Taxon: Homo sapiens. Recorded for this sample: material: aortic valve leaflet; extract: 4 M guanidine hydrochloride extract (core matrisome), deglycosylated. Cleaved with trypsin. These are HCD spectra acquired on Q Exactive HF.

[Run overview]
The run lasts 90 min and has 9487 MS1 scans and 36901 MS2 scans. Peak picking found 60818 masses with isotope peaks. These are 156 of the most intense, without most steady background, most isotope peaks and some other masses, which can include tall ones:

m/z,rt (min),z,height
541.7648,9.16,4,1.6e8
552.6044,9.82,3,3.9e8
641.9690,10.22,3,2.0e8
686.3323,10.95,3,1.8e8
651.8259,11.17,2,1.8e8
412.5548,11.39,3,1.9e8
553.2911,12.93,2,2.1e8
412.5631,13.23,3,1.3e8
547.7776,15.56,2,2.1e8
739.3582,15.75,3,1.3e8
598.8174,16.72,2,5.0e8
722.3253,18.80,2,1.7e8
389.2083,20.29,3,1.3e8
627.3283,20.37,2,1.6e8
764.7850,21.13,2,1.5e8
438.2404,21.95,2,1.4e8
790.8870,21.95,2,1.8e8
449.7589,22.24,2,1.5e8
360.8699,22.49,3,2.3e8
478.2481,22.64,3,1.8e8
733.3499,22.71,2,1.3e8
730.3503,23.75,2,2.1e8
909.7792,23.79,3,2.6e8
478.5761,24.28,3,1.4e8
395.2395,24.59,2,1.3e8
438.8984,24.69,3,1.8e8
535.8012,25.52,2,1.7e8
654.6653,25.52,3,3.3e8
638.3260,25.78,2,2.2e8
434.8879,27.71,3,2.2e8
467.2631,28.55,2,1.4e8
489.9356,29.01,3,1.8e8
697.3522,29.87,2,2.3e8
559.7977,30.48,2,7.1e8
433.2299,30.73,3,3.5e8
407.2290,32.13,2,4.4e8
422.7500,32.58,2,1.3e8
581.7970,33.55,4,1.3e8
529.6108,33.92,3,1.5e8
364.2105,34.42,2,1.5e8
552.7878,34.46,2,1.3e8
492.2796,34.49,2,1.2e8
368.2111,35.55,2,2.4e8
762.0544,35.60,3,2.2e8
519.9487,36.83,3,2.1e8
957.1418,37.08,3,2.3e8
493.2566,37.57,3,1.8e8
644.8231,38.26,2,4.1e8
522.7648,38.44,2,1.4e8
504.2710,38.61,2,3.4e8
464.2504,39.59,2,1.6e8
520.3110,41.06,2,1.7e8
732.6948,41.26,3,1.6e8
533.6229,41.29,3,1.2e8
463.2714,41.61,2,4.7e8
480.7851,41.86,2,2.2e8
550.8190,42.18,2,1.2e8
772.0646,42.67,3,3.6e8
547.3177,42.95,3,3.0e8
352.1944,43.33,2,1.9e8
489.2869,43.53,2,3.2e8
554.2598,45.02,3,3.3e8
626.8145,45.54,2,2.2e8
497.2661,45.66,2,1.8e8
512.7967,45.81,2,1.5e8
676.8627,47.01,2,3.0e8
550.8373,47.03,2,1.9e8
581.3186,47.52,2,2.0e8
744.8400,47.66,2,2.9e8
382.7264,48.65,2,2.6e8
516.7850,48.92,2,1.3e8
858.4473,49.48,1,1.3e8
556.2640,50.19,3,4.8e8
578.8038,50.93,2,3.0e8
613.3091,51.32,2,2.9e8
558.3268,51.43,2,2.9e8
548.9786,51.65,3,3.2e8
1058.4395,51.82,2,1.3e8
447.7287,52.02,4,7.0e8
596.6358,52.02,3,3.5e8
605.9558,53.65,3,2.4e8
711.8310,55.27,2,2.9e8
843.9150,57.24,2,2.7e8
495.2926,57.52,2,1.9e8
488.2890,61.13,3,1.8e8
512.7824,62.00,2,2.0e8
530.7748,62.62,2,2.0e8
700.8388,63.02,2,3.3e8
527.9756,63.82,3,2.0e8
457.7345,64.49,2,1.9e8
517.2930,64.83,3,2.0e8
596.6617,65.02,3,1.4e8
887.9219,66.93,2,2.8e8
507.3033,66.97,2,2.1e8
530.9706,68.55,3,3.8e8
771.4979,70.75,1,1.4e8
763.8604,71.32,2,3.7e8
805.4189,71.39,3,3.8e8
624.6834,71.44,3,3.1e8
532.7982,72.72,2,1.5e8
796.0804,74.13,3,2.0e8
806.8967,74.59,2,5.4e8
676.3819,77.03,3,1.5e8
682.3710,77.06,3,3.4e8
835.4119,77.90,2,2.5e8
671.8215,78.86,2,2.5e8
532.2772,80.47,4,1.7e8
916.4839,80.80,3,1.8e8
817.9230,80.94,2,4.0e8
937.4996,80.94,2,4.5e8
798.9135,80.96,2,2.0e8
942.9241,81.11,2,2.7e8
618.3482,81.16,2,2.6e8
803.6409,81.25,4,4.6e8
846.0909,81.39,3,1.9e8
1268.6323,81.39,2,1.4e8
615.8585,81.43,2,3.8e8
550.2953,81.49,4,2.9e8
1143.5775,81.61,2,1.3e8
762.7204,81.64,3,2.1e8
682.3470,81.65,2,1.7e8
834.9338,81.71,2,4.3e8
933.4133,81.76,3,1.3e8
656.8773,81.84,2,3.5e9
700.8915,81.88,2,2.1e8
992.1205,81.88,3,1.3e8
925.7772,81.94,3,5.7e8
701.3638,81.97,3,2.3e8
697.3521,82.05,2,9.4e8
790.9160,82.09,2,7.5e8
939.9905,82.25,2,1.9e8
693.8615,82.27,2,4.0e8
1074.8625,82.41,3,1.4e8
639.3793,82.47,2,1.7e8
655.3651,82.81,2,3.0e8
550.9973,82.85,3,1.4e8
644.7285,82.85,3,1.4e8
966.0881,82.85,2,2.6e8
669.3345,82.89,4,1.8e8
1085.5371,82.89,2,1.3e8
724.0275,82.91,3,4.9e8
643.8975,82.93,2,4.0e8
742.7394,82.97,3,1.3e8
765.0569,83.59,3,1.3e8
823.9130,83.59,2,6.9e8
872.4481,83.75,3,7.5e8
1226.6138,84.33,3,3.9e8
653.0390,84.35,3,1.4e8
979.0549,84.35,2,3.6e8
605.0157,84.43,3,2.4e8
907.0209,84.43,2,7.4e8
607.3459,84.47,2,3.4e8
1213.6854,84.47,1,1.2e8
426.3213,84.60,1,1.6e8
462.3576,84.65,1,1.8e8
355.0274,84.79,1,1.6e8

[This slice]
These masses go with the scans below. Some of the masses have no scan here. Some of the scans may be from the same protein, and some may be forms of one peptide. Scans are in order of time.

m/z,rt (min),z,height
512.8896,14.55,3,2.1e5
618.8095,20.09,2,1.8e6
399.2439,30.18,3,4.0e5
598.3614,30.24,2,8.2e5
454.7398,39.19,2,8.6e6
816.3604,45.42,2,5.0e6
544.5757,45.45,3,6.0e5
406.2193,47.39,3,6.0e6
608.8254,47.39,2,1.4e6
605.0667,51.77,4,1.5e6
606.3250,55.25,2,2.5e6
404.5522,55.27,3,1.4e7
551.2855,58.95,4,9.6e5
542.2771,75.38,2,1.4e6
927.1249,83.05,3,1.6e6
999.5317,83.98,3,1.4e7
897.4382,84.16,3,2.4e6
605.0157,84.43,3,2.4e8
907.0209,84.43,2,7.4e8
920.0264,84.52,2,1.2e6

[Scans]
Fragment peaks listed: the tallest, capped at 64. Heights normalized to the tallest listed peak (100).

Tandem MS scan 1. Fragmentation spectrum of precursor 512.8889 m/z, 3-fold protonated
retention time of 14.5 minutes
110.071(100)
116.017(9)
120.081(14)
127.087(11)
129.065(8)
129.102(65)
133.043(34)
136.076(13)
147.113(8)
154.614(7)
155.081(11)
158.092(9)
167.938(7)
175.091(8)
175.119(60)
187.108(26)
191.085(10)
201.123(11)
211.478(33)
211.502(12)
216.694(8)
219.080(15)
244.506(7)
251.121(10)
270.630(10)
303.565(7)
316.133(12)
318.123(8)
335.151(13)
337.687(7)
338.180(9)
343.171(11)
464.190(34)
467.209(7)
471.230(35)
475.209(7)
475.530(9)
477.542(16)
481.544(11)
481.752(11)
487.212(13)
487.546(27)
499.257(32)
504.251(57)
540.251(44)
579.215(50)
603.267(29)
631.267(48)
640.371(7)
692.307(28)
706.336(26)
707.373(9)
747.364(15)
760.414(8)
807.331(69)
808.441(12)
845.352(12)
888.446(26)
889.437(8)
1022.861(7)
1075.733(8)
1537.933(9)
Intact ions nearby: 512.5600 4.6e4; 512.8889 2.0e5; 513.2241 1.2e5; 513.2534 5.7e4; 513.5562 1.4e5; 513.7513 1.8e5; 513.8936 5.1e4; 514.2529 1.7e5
Sequences that fit: {"RGEQC(+57.02)VDIDEC(+57.02)R": "high"}
From: a variant or close relative of EGF-containing fibulin-like extracellular matrix protein 1 (EFEMP1, Q12805)
Matched peaks: 175.119 -> y1, 335.151 -> y2, 464.190 -> y3, 579.215 -> y4, 692.307 -> y5, 807.331 -> y6, 343.171 -> b3, 471.230 -> b4, 631.267 -> b5, 316.133 -> b5(2+), 845.352 -> b7, 158.092 -> y1-NH3, 318.123 -> y2-NH3, 603.267 -> a5, 133.043 -> imm(C(cam))

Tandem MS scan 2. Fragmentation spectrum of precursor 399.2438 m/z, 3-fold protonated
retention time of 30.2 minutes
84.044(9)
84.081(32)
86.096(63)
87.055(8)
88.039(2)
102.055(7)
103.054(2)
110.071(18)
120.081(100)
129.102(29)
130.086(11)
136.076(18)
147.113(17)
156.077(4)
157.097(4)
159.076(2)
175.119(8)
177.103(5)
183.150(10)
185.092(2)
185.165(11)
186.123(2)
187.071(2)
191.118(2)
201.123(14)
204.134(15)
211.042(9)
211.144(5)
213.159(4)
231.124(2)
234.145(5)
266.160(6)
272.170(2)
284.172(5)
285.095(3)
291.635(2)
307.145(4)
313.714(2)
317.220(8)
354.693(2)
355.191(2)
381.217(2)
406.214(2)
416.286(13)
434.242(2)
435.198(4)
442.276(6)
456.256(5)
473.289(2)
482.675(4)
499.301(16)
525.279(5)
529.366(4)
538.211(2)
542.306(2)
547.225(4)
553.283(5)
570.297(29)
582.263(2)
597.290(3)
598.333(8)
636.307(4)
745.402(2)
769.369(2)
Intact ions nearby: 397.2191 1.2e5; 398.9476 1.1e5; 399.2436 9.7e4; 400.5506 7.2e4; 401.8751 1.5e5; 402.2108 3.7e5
Sequences that fit: {"RLEGNPIVLGK": "high"}
From: Mimecan (OGN, P20774)
Matched peaks: 147.113 -> y1, 204.134 -> y2, 317.220 -> y3, 416.286 -> y4, 529.366 -> y5, 313.714 -> y6(2+), 456.256 -> b4, 570.297 -> b5, 129.102 -> y1-H2O, 130.086 -> y1-NH3, 186.123 -> y2-H2O, 191.118 -> b3-H2O(2+), 542.306 -> a5, 84.044 -> imm(E-H2O), 84.081 -> imm(K-NH3), 86.096 -> imm(L/I), 87.055 -> imm(N), 102.055 -> imm(E)

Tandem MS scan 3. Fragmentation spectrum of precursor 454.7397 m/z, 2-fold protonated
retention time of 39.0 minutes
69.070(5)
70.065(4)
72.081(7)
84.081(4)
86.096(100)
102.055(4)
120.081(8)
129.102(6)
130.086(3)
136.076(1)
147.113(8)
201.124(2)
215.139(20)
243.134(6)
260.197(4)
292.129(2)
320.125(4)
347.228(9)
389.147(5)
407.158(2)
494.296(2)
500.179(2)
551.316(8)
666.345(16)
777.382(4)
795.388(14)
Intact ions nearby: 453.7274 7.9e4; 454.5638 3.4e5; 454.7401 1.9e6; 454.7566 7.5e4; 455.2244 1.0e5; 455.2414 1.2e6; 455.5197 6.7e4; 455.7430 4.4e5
Sequences that fit: {"IEDGFSLK": "high"}
From: Antithrombin-III (SERPINC1, P01008)
Matched peaks: 147.113 -> y1, 260.197 -> y2, 347.228 -> y3, 494.296 -> y4, 551.316 -> y5, 666.345 -> y6, 795.388 -> y7, 243.134 -> b2, 129.102 -> y1-H2O, 130.086 -> y1-NH3, 777.382 -> y7-H2O, 215.139 -> a2, 201.124 -> int SL, 292.129 -> int GFS, 320.125 -> int DGF, 407.158 -> int DGFS, 84.081 -> imm(K-NH3), 86.096 -> imm(L/I), 102.055 -> imm(E), 120.081 -> imm(F)

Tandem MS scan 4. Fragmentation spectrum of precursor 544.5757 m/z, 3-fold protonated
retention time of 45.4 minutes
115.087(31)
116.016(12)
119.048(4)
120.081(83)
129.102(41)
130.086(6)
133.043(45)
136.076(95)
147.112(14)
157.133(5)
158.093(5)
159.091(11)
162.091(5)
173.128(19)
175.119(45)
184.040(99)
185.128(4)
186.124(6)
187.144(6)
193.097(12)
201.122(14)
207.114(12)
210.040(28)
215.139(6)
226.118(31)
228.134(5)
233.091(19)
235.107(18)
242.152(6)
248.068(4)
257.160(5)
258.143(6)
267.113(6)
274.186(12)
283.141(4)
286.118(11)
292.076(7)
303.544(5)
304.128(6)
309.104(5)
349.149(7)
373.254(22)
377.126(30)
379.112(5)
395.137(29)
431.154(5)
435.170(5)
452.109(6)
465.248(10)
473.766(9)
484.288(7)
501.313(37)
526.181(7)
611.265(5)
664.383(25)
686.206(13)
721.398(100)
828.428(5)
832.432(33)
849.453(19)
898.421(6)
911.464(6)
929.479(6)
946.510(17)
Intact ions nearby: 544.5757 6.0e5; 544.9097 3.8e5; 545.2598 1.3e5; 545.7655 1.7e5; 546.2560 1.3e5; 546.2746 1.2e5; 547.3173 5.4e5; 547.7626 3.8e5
Sequences that fit: {"FSC(+57.02)MC(+57.02)PQGYQVVR": "high"}
From: EGF-containing fibulin-like extracellular matrix protein 1 (EFEMP1, Q12805)
Matched peaks: 175.119 -> y1, 274.186 -> y2, 373.254 -> y3, 501.313 -> y4, 664.383 -> y5, 721.398 -> y6, 849.453 -> y7, 946.510 -> y8, 473.766 -> y8(2+), 235.107 -> b2, 395.137 -> b3, 526.181 -> b4, 686.206 -> b5, 158.093 -> y1-NH3, 257.160 -> y2-NH3, 484.288 -> y4-NH3, 832.432 -> y7-NH3, 929.479 -> y8-NH3, 465.248 -> y8-NH3(2+), 377.126 -> b3-H2O, 207.114 -> a2, 226.118 -> int PQ, 228.134 -> int QV, 248.068 -> int SC(+57.02), 283.141 -> int PQG, 292.076 -> int C(+57.02)M, 349.149 -> int QGY, 379.112 -> int SC(+57.02)M, 452.109 -> int C(+57.02)MC(+57.02), 120.081 -> imm(F), 133.043 -> imm(C(cam)), 136.076 -> imm(Y)

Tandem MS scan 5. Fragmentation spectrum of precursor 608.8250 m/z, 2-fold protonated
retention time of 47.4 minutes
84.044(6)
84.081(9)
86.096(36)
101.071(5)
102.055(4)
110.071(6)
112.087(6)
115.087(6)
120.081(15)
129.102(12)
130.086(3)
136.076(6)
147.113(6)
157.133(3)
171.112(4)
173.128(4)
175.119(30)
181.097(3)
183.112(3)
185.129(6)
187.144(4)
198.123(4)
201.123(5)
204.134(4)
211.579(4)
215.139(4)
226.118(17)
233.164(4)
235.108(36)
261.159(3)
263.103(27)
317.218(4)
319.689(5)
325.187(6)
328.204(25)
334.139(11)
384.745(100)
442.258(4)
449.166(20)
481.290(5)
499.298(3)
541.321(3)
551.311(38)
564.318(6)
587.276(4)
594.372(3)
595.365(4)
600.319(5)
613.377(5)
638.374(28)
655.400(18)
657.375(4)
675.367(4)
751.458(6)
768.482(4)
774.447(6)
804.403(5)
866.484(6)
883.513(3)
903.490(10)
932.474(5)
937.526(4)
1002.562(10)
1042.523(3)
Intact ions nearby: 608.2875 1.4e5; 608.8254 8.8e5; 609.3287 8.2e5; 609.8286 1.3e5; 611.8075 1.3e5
Sequences that fit: {"DFADIPNLRR": "high"}
From: Mimecan (OGN, P20774)
Matched peaks: 175.119 -> y1, 655.400 -> y5, 328.204 -> y5(2+), 768.482 -> y6, 384.745 -> y6(2+), 883.513 -> y7, 442.258 -> y7(2+), 551.311 -> y9(2+), 263.103 -> b2, 334.139 -> b3, 449.166 -> b4, 1042.523 -> b9, 541.321 -> y4-NH3, 638.374 -> y5-NH3, 319.689 -> y5-NH3(2+), 751.458 -> y6-NH3, 866.484 -> y7-NH3, 937.526 -> y8-NH3, 235.108 -> a2, 325.187 -> int IPN, 481.290 -> int PNLR, 86.096 -> imm(L/I), 112.087 -> imm(R-NH3), 120.081 -> imm(F)

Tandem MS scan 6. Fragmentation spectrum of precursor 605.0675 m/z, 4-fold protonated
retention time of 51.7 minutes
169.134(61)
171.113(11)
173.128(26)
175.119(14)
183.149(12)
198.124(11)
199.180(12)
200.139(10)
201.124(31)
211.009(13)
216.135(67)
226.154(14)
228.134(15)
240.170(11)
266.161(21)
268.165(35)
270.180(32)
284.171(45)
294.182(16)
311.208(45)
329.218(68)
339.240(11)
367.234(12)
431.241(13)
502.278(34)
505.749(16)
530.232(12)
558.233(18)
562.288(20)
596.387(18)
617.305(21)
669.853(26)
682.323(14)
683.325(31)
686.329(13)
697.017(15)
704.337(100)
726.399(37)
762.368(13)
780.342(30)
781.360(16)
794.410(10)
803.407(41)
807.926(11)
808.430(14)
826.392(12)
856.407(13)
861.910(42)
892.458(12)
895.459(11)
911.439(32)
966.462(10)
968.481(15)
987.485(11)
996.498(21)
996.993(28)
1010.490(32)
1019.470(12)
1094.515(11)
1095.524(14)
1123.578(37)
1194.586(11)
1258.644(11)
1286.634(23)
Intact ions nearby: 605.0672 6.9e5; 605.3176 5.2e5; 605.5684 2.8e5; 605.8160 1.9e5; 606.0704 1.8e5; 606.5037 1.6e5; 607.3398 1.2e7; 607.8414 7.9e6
Sequences that fit: {"SKLPGIVAEGRDDLYVSDAFHK": "high"}
From: Antithrombin-III (SERPINC1, P01008)
Matched peaks: 284.171 -> y2, 431.241 -> y3, 502.278 -> y4, 617.305 -> y5, 704.337 -> y6, 803.407 -> y7, 966.462 -> y8, 1194.586 -> y10, 826.392 -> y14(2+), 861.910 -> y15(2+), 911.439 -> y16(2+), 996.498 -> y18(2+), 697.017 -> y19(3+), 216.135 -> b2, 329.218 -> b3, 669.853 -> b13(2+), 726.399 -> b14(2+), 807.926 -> b15(2+), 266.161 -> y2-H2O, 686.329 -> y6-H2O, 987.485 -> y18-H2O(2+), 198.124 -> b2-H2O, 311.208 -> b3-H2O, 892.458 -> b17-NH3(2+), 171.113 -> int GI, 268.165 -> int LPG, 270.180 -> int GIV, 339.240 -> int KLP, 367.234 -> int PGIV, 808.430 -> b15(2+) isotope, 996.993 -> y18(2+) isotope

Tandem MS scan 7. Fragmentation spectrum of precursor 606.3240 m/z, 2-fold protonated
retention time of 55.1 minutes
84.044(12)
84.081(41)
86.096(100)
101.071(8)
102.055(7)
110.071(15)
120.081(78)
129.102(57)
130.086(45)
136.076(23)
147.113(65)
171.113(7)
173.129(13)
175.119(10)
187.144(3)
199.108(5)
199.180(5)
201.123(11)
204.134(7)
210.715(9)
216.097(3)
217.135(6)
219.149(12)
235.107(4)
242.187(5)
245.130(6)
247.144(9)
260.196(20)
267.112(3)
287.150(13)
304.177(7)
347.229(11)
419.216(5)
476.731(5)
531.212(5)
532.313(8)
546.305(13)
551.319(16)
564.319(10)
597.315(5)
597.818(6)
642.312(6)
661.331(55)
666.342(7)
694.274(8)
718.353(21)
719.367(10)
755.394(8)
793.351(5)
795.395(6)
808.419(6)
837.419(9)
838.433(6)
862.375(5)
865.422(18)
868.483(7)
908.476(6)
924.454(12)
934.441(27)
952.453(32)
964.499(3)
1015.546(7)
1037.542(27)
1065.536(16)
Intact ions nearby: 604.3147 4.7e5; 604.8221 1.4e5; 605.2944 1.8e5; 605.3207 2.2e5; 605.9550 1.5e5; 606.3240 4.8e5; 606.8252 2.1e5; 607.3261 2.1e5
Against scan 3, the neutral mass is about 303.17 Da heavier. Shared peaks include that scan's y1, y2, y3, y5, y6 and y7. Moved by the same mass: that scan's b2 to 546.305 (b4 here).
Sequences that fit: {"FRIEDGFSLK": "high"}
From: Antithrombin-III (SERPINC1, P01008)
Matched peaks: 147.113 -> y1, 260.196 -> y2, 347.229 -> y3, 551.319 -> y5, 666.342 -> y6, 795.395 -> y7, 908.476 -> y8, 304.177 -> b2, 546.305 -> b4, 661.331 -> b5, 718.353 -> b6, 865.422 -> b7, 952.453 -> b8, 476.731 -> b8(2+), 1065.536 -> b9, 129.102 -> y1-H2O, 130.086 -> y1-NH3, 242.187 -> y2-H2O, 287.150 -> b2-NH3, 934.441 -> b8-H2O, 924.454 -> a8, 1037.542 -> a9, 597.315 -> prec-H2O(2+), 597.818 -> prec-NH3(2+), 173.129 -> int SL-CO, 201.123 -> int SL, 235.107 -> int FS, 84.044 -> imm(E-H2O), 84.081 -> imm(K-NH3), 86.096 -> imm(L/I), 102.055 -> imm(E), 120.081 -> imm(F)

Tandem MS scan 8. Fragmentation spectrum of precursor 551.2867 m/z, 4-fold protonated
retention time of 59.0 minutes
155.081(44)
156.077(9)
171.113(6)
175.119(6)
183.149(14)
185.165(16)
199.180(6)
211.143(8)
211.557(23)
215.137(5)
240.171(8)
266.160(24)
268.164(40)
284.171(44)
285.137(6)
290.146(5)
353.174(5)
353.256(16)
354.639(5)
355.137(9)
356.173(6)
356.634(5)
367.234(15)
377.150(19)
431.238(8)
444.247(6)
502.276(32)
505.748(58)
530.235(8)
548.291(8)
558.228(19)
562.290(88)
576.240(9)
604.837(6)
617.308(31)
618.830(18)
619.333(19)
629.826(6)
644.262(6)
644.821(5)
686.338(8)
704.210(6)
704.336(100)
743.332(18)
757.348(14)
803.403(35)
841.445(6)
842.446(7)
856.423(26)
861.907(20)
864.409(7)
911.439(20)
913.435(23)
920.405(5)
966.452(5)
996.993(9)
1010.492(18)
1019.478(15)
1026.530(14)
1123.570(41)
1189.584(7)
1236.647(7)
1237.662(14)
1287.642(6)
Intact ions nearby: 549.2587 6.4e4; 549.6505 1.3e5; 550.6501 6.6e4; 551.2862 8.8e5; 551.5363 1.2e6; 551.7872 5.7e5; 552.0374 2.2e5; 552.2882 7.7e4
Relative to scan 6, the neutral mass is about 215.12 Da lighter. Shared peaks include that scan's y3, y4, y5, y6, y7, y8, y15(2+) and y16(2+). Shifted by that mass, divided by the ion's charge: that scan's b13(2+) to 562.290 (b11(2+) here), b14(2+) to 618.830 (b12(2+) here).
Sequences that fit: {"LPGIVAEGRDDLYVSDAFHK": "high"}
From: Antithrombin-III (SERPINC1, P01008)
Matched peaks: 284.171 -> y2, 431.238 -> y3, 502.276 -> y4, 617.308 -> y5, 704.336 -> y6, 803.403 -> y7, 966.452 -> y8, 861.907 -> y15(2+), 911.439 -> y16(2+), 211.143 -> b2, 268.164 -> b3, 1123.570 -> b11, 562.290 -> b11(2+), 1236.647 -> b12, 618.830 -> b12(2+), 266.160 -> y2-H2O, 183.149 -> a2, 240.171 -> a3, 155.081 -> int PG, 171.113 -> int GI, 356.173 -> int AFH, 367.234 -> int PGIV, 619.333 -> b12(2+) isotope

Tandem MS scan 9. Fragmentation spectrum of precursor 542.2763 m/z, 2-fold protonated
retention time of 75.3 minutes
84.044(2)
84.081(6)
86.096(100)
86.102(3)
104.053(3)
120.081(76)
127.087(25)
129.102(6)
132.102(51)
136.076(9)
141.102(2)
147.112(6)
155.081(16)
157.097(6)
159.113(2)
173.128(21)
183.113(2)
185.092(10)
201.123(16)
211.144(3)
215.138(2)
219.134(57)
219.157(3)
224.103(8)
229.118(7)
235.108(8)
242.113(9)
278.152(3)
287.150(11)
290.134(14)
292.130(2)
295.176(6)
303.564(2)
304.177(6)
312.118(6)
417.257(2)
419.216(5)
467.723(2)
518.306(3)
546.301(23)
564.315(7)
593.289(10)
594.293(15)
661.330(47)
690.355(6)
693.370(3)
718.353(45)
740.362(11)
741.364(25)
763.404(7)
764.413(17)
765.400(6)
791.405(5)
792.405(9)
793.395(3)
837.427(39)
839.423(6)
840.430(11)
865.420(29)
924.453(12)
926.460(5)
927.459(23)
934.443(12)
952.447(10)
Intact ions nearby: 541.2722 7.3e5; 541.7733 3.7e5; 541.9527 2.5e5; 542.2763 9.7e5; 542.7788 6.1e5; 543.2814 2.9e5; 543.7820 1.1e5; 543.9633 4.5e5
Relative to scan 7, this peptide measures about 128.10 Da lighter. The peaks in common include scan 7's b2, b4, b5, b6, b7 and b8. Shifted by that mass: scan 7's y2 to 132.102 (y1 here), y3 to 219.134 (y2 here).
Sequences that fit: {"FRIEDGFSL": "high"}
From: Antithrombin-III (SERPINC1, P01008)
Matched peaks: 132.102 -> y1, 219.134 -> y2, 304.177 -> b2, 417.257 -> b3, 546.301 -> b4, 661.330 -> b5, 718.353 -> b6, 865.420 -> b7, 952.447 -> b8, 201.123 -> y2-H2O, 287.150 -> b2-NH3, 934.443 -> b8-H2O, 467.723 -> b8-H2O(2+), 518.306 -> a4, 690.355 -> a6, 837.427 -> a7, 924.453 -> a8, 235.108 -> int FS, 292.130 -> int GFS, 84.044 -> imm(E-H2O), 86.096 -> imm(L/I), 120.081 -> imm(F)

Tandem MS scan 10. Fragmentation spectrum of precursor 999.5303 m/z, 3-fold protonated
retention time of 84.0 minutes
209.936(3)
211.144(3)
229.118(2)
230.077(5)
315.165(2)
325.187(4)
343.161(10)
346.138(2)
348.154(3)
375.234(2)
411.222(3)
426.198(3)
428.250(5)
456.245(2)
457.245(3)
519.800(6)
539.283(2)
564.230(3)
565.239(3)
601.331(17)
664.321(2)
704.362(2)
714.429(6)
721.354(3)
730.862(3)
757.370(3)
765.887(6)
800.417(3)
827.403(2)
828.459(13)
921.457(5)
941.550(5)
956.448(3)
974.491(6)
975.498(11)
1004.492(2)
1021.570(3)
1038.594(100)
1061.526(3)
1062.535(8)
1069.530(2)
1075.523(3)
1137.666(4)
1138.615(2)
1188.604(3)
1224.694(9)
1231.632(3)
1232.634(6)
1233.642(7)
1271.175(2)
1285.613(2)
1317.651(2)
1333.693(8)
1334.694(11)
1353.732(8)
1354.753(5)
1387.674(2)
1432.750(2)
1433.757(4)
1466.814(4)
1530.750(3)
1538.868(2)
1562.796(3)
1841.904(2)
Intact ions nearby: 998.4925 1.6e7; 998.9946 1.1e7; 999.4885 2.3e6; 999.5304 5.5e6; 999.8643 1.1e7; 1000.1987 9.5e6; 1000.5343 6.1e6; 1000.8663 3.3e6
Sequences that fit: {"LN(+0.98)NLTFLYLDHNALESVPLNLPESLR": "fairly high"}
From: Mimecan (OGN, P20774)
Matched peaks: 375.234 -> y3, 601.331 -> y5, 828.459 -> y7, 941.550 -> y8, 1038.594 -> y9, 519.800 -> y9(2+), 1137.666 -> y10, 1224.694 -> y11, 1353.732 -> y12, 1466.814 -> y13, 1271.175 -> y22(2+), 229.118 -> b2, 343.161 -> b3, 456.245 -> b4, 704.362 -> b6, 1530.750 -> b13, 765.887 -> b13(2+), 1021.570 -> y9-NH3, 539.283 -> b5-H2O, 800.417 -> b7-NH3, 721.354 -> b12-H2O(2+), 757.370 -> b13-NH3(2+), 1841.904 -> b16-H2O, 921.457 -> b16-H2O(2+), 315.165 -> a3, 428.250 -> a4, 211.144 -> int PL, 230.077 -> int N(+0.98)N, 325.187 -> int PLN

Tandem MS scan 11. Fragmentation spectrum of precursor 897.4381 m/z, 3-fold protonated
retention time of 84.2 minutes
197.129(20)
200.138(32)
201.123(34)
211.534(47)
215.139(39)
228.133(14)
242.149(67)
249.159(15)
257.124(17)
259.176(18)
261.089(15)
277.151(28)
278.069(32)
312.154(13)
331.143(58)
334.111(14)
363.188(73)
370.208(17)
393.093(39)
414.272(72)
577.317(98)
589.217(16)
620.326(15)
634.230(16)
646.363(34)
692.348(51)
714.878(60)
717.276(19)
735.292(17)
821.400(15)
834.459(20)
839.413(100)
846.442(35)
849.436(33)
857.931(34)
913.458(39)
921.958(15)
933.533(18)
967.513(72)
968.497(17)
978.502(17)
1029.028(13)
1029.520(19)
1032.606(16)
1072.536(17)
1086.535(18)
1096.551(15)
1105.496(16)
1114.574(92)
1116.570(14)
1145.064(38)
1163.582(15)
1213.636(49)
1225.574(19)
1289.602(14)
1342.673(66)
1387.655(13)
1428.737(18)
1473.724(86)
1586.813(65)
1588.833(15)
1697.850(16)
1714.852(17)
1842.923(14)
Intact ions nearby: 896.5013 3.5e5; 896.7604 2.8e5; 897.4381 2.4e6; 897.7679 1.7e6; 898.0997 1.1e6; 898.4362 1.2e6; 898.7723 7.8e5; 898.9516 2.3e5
Sequences that fit: {"LGAC(+57.02)N(+0.98)DTLQQLMEVFKFDTISEK via the M+2 peak": "medium", "LGAC(+57.02)NDTLQQLMEVFKFDTISEK via the M+3 peak": "very low"}
The 1 Da shift has two readings: isotope or deamidation.
From: Antithrombin-III (SERPINC1, P01008)
Matched peaks for the first candidate: 363.188 -> y3, 577.317 -> y5, 692.348 -> y6, 839.413 -> y7, 967.513 -> y8, 1114.574 -> y9, 1213.636 -> y10, 1342.673 -> y11, 1473.724 -> y12, 1586.813 -> y13, 1714.852 -> y14, 857.931 -> y14(2+), 1842.923 -> y15, 921.958 -> y15(2+), 978.502 -> y16(2+), 1029.028 -> y17(2+), 1086.535 -> y18(2+), 242.149 -> b3, 821.400 -> y7-H2O, 1096.551 -> y9-H2O, 1697.850 -> y14-NH3, 849.436 -> y14-NH3(2+), 913.458 -> y15-NH3(2+), 197.129 -> int TL-H2O, 201.123 -> int IS, 215.139 -> int TL, 257.124 -> int QQ, 261.089 -> int ME, 370.208 -> int LQQ

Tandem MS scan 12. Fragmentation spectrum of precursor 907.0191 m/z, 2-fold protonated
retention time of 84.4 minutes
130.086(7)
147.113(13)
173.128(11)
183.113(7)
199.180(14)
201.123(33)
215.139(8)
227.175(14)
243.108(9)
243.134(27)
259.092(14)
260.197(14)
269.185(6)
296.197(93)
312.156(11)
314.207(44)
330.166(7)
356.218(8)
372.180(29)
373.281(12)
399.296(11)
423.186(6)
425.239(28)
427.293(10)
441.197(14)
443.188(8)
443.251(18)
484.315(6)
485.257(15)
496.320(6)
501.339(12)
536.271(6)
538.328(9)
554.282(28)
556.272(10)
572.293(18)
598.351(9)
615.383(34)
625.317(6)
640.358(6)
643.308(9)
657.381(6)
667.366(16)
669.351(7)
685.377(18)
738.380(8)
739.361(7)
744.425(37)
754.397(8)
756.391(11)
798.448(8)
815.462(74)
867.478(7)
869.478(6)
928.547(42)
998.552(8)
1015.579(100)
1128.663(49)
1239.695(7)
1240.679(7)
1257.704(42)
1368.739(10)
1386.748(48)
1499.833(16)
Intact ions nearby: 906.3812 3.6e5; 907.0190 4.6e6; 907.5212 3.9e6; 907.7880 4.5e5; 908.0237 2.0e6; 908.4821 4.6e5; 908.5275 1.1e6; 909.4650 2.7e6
Sequences that fit: {"LSLLEELSLAENQLLK": "high"}
From: Mimecan (OGN, P20774)
Matched peaks: 147.113 -> y1, 260.197 -> y2, 373.281 -> y3, 501.339 -> y4, 615.383 -> y5, 744.425 -> y6, 815.462 -> y7, 928.547 -> y8, 1015.579 -> y9, 1128.663 -> y10, 1257.704 -> y11, 1386.748 -> y12, 1499.833 -> y13, 201.123 -> b2, 314.207 -> b3, 427.293 -> b4, 685.377 -> b6, 130.086 -> y1-NH3, 484.315 -> y4-NH3, 598.351 -> y5-NH3, 998.552 -> y9-NH3, 1239.695 -> y11-H2O, 1240.679 -> y11-NH3, 1368.739 -> y12-H2O, 183.113 -> b2-H2O, 296.197 -> b3-H2O, 538.328 -> b5-H2O, 667.366 -> b6-H2O, 867.478 -> b8-H2O, 173.128 -> a2, 399.296 -> a4, 657.381 -> a6, 199.180 -> int LL-CO, 215.139 -> int LE-CO, 227.175 -> int LL, 243.108 -> int NQ, 243.134 -> int LE, 259.092 -> int EE, 312.156 -> int ELS-H2O, 330.166 -> int ELS, 356.218 -> int LLE, 372.180 -> int LEE, 443.188 -> int AENQ, 443.251 -> int SLLE, 485.257 -> int LLEE

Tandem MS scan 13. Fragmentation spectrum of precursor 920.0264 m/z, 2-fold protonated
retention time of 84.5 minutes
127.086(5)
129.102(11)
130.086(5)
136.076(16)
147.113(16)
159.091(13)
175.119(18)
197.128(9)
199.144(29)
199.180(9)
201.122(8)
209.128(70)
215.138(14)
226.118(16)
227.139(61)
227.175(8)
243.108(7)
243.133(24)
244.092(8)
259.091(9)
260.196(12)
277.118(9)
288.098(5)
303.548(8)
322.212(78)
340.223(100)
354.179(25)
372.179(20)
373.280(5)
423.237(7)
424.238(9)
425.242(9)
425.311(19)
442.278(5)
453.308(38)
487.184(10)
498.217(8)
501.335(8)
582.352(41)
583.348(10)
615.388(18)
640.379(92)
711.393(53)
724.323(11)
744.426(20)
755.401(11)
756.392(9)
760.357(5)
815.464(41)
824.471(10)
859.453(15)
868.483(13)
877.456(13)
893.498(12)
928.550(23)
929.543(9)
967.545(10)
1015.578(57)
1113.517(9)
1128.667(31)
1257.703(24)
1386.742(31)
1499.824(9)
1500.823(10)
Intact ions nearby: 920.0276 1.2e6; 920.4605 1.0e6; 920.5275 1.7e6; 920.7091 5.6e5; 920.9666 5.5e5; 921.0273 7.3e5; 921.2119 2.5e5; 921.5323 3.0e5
Compared with scan 12, this peptide measures about 26.01 Da heavier. Shared peaks include that scan's y6, y7, y8, y9, y10, y11, y12 and y13. Moved by the same mass: scan 12's b2 to 227.139, b3 to 340.223, b4 to 453.308, b6 to 711.393.
Sequences that fit: {"(+26.02)-LSLLEELSLAENQLLK": "fairly high"}
From: Mimecan (OGN, P20774)
Matched peaks: 147.113 -> y1, 260.196 -> y2, 373.280 -> y3, 501.335 -> y4, 615.388 -> y5, 744.426 -> y6, 815.464 -> y7, 928.550 -> y8, 1015.578 -> y9, 1128.667 -> y10, 1257.703 -> y11, 1386.742 -> y12, 1499.824 -> y13, 227.139 -> b2, 340.223 -> b3, 453.308 -> b4, 582.352 -> b5, 711.393 -> b6, 824.471 -> b7, 129.102 -> y1-H2O, 130.086 -> y1-NH3, 209.128 -> b2-H2O, 322.212 -> b3-H2O, 893.498 -> b8-H2O, 199.144 -> a2, 425.311 -> a4, 199.180 -> int LL-CO, 201.122 -> int SL, 215.138 -> int LE-CO, 227.175 -> int LL, 243.108 -> int NQ, 243.133 -> int LE, 244.092 -> int EN, 259.091 -> int EE, 372.179 -> int LEE, 1500.823 -> y13 isotope

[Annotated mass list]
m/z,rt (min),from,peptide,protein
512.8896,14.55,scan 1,RGEQC(+57.02)VDIDEC(+57.02)R,a variant or close relative of EFEMP1
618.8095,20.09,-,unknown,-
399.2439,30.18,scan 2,RLEGNPIVLGK,OGN
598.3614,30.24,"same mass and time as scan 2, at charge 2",RLEGNPIVLGK,OGN
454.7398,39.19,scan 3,IEDGFSLK,SERPINC1
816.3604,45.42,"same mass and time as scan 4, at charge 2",FSC(+57.02)MC(+57.02)PQGYQVVR,EFEMP1
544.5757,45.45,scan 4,FSC(+57.02)MC(+57.02)PQGYQVVR,EFEMP1
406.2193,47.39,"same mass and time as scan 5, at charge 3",DFADIPNLRR,OGN
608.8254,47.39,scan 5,DFADIPNLRR,OGN
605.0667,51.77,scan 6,SKLPGIVAEGRDDLYVSDAFHK,SERPINC1
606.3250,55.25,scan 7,FRIEDGFSLK,SERPINC1
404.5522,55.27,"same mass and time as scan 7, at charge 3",FRIEDGFSLK,SERPINC1
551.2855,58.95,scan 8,LPGIVAEGRDDLYVSDAFHK,SERPINC1
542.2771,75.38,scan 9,FRIEDGFSL,SERPINC1
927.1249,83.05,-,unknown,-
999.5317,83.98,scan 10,LN(+0.98)NLTFLYLDHNALESVPLNLPESLR,OGN
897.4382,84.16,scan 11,LGAC(+57.02)N(+0.98)DTLQQLMEVFKFDTISEK via the M+2 peak (uncertain),SERPINC1
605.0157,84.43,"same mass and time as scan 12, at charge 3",LSLLEELSLAENQLLK,OGN
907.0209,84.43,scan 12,LSLLEELSLAENQLLK,OGN
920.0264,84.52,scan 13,(+26.02)-LSLLEELSLAENQLLK,OGN

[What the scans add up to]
- Scans 1 and 4: 2 peptides of EGF-containing fibulin-like extracellular matrix protein 1 (EFEMP1, Q12805) or of its close relatives.
- Scans 2, 5, 10, 12 and 13: 4 peptides of Mimecan (OGN, P20774). These scans cover residues 138-147, 166-181, 212-237 and 271-281 of its 298 residues.
- Scans 3, 6, 7, 8, 9 and 11: 6 peptides of Antithrombin-III (SERPINC1, P01008). These scans cover residues 124-146, 355-364 and 381-402 of its 464 residues.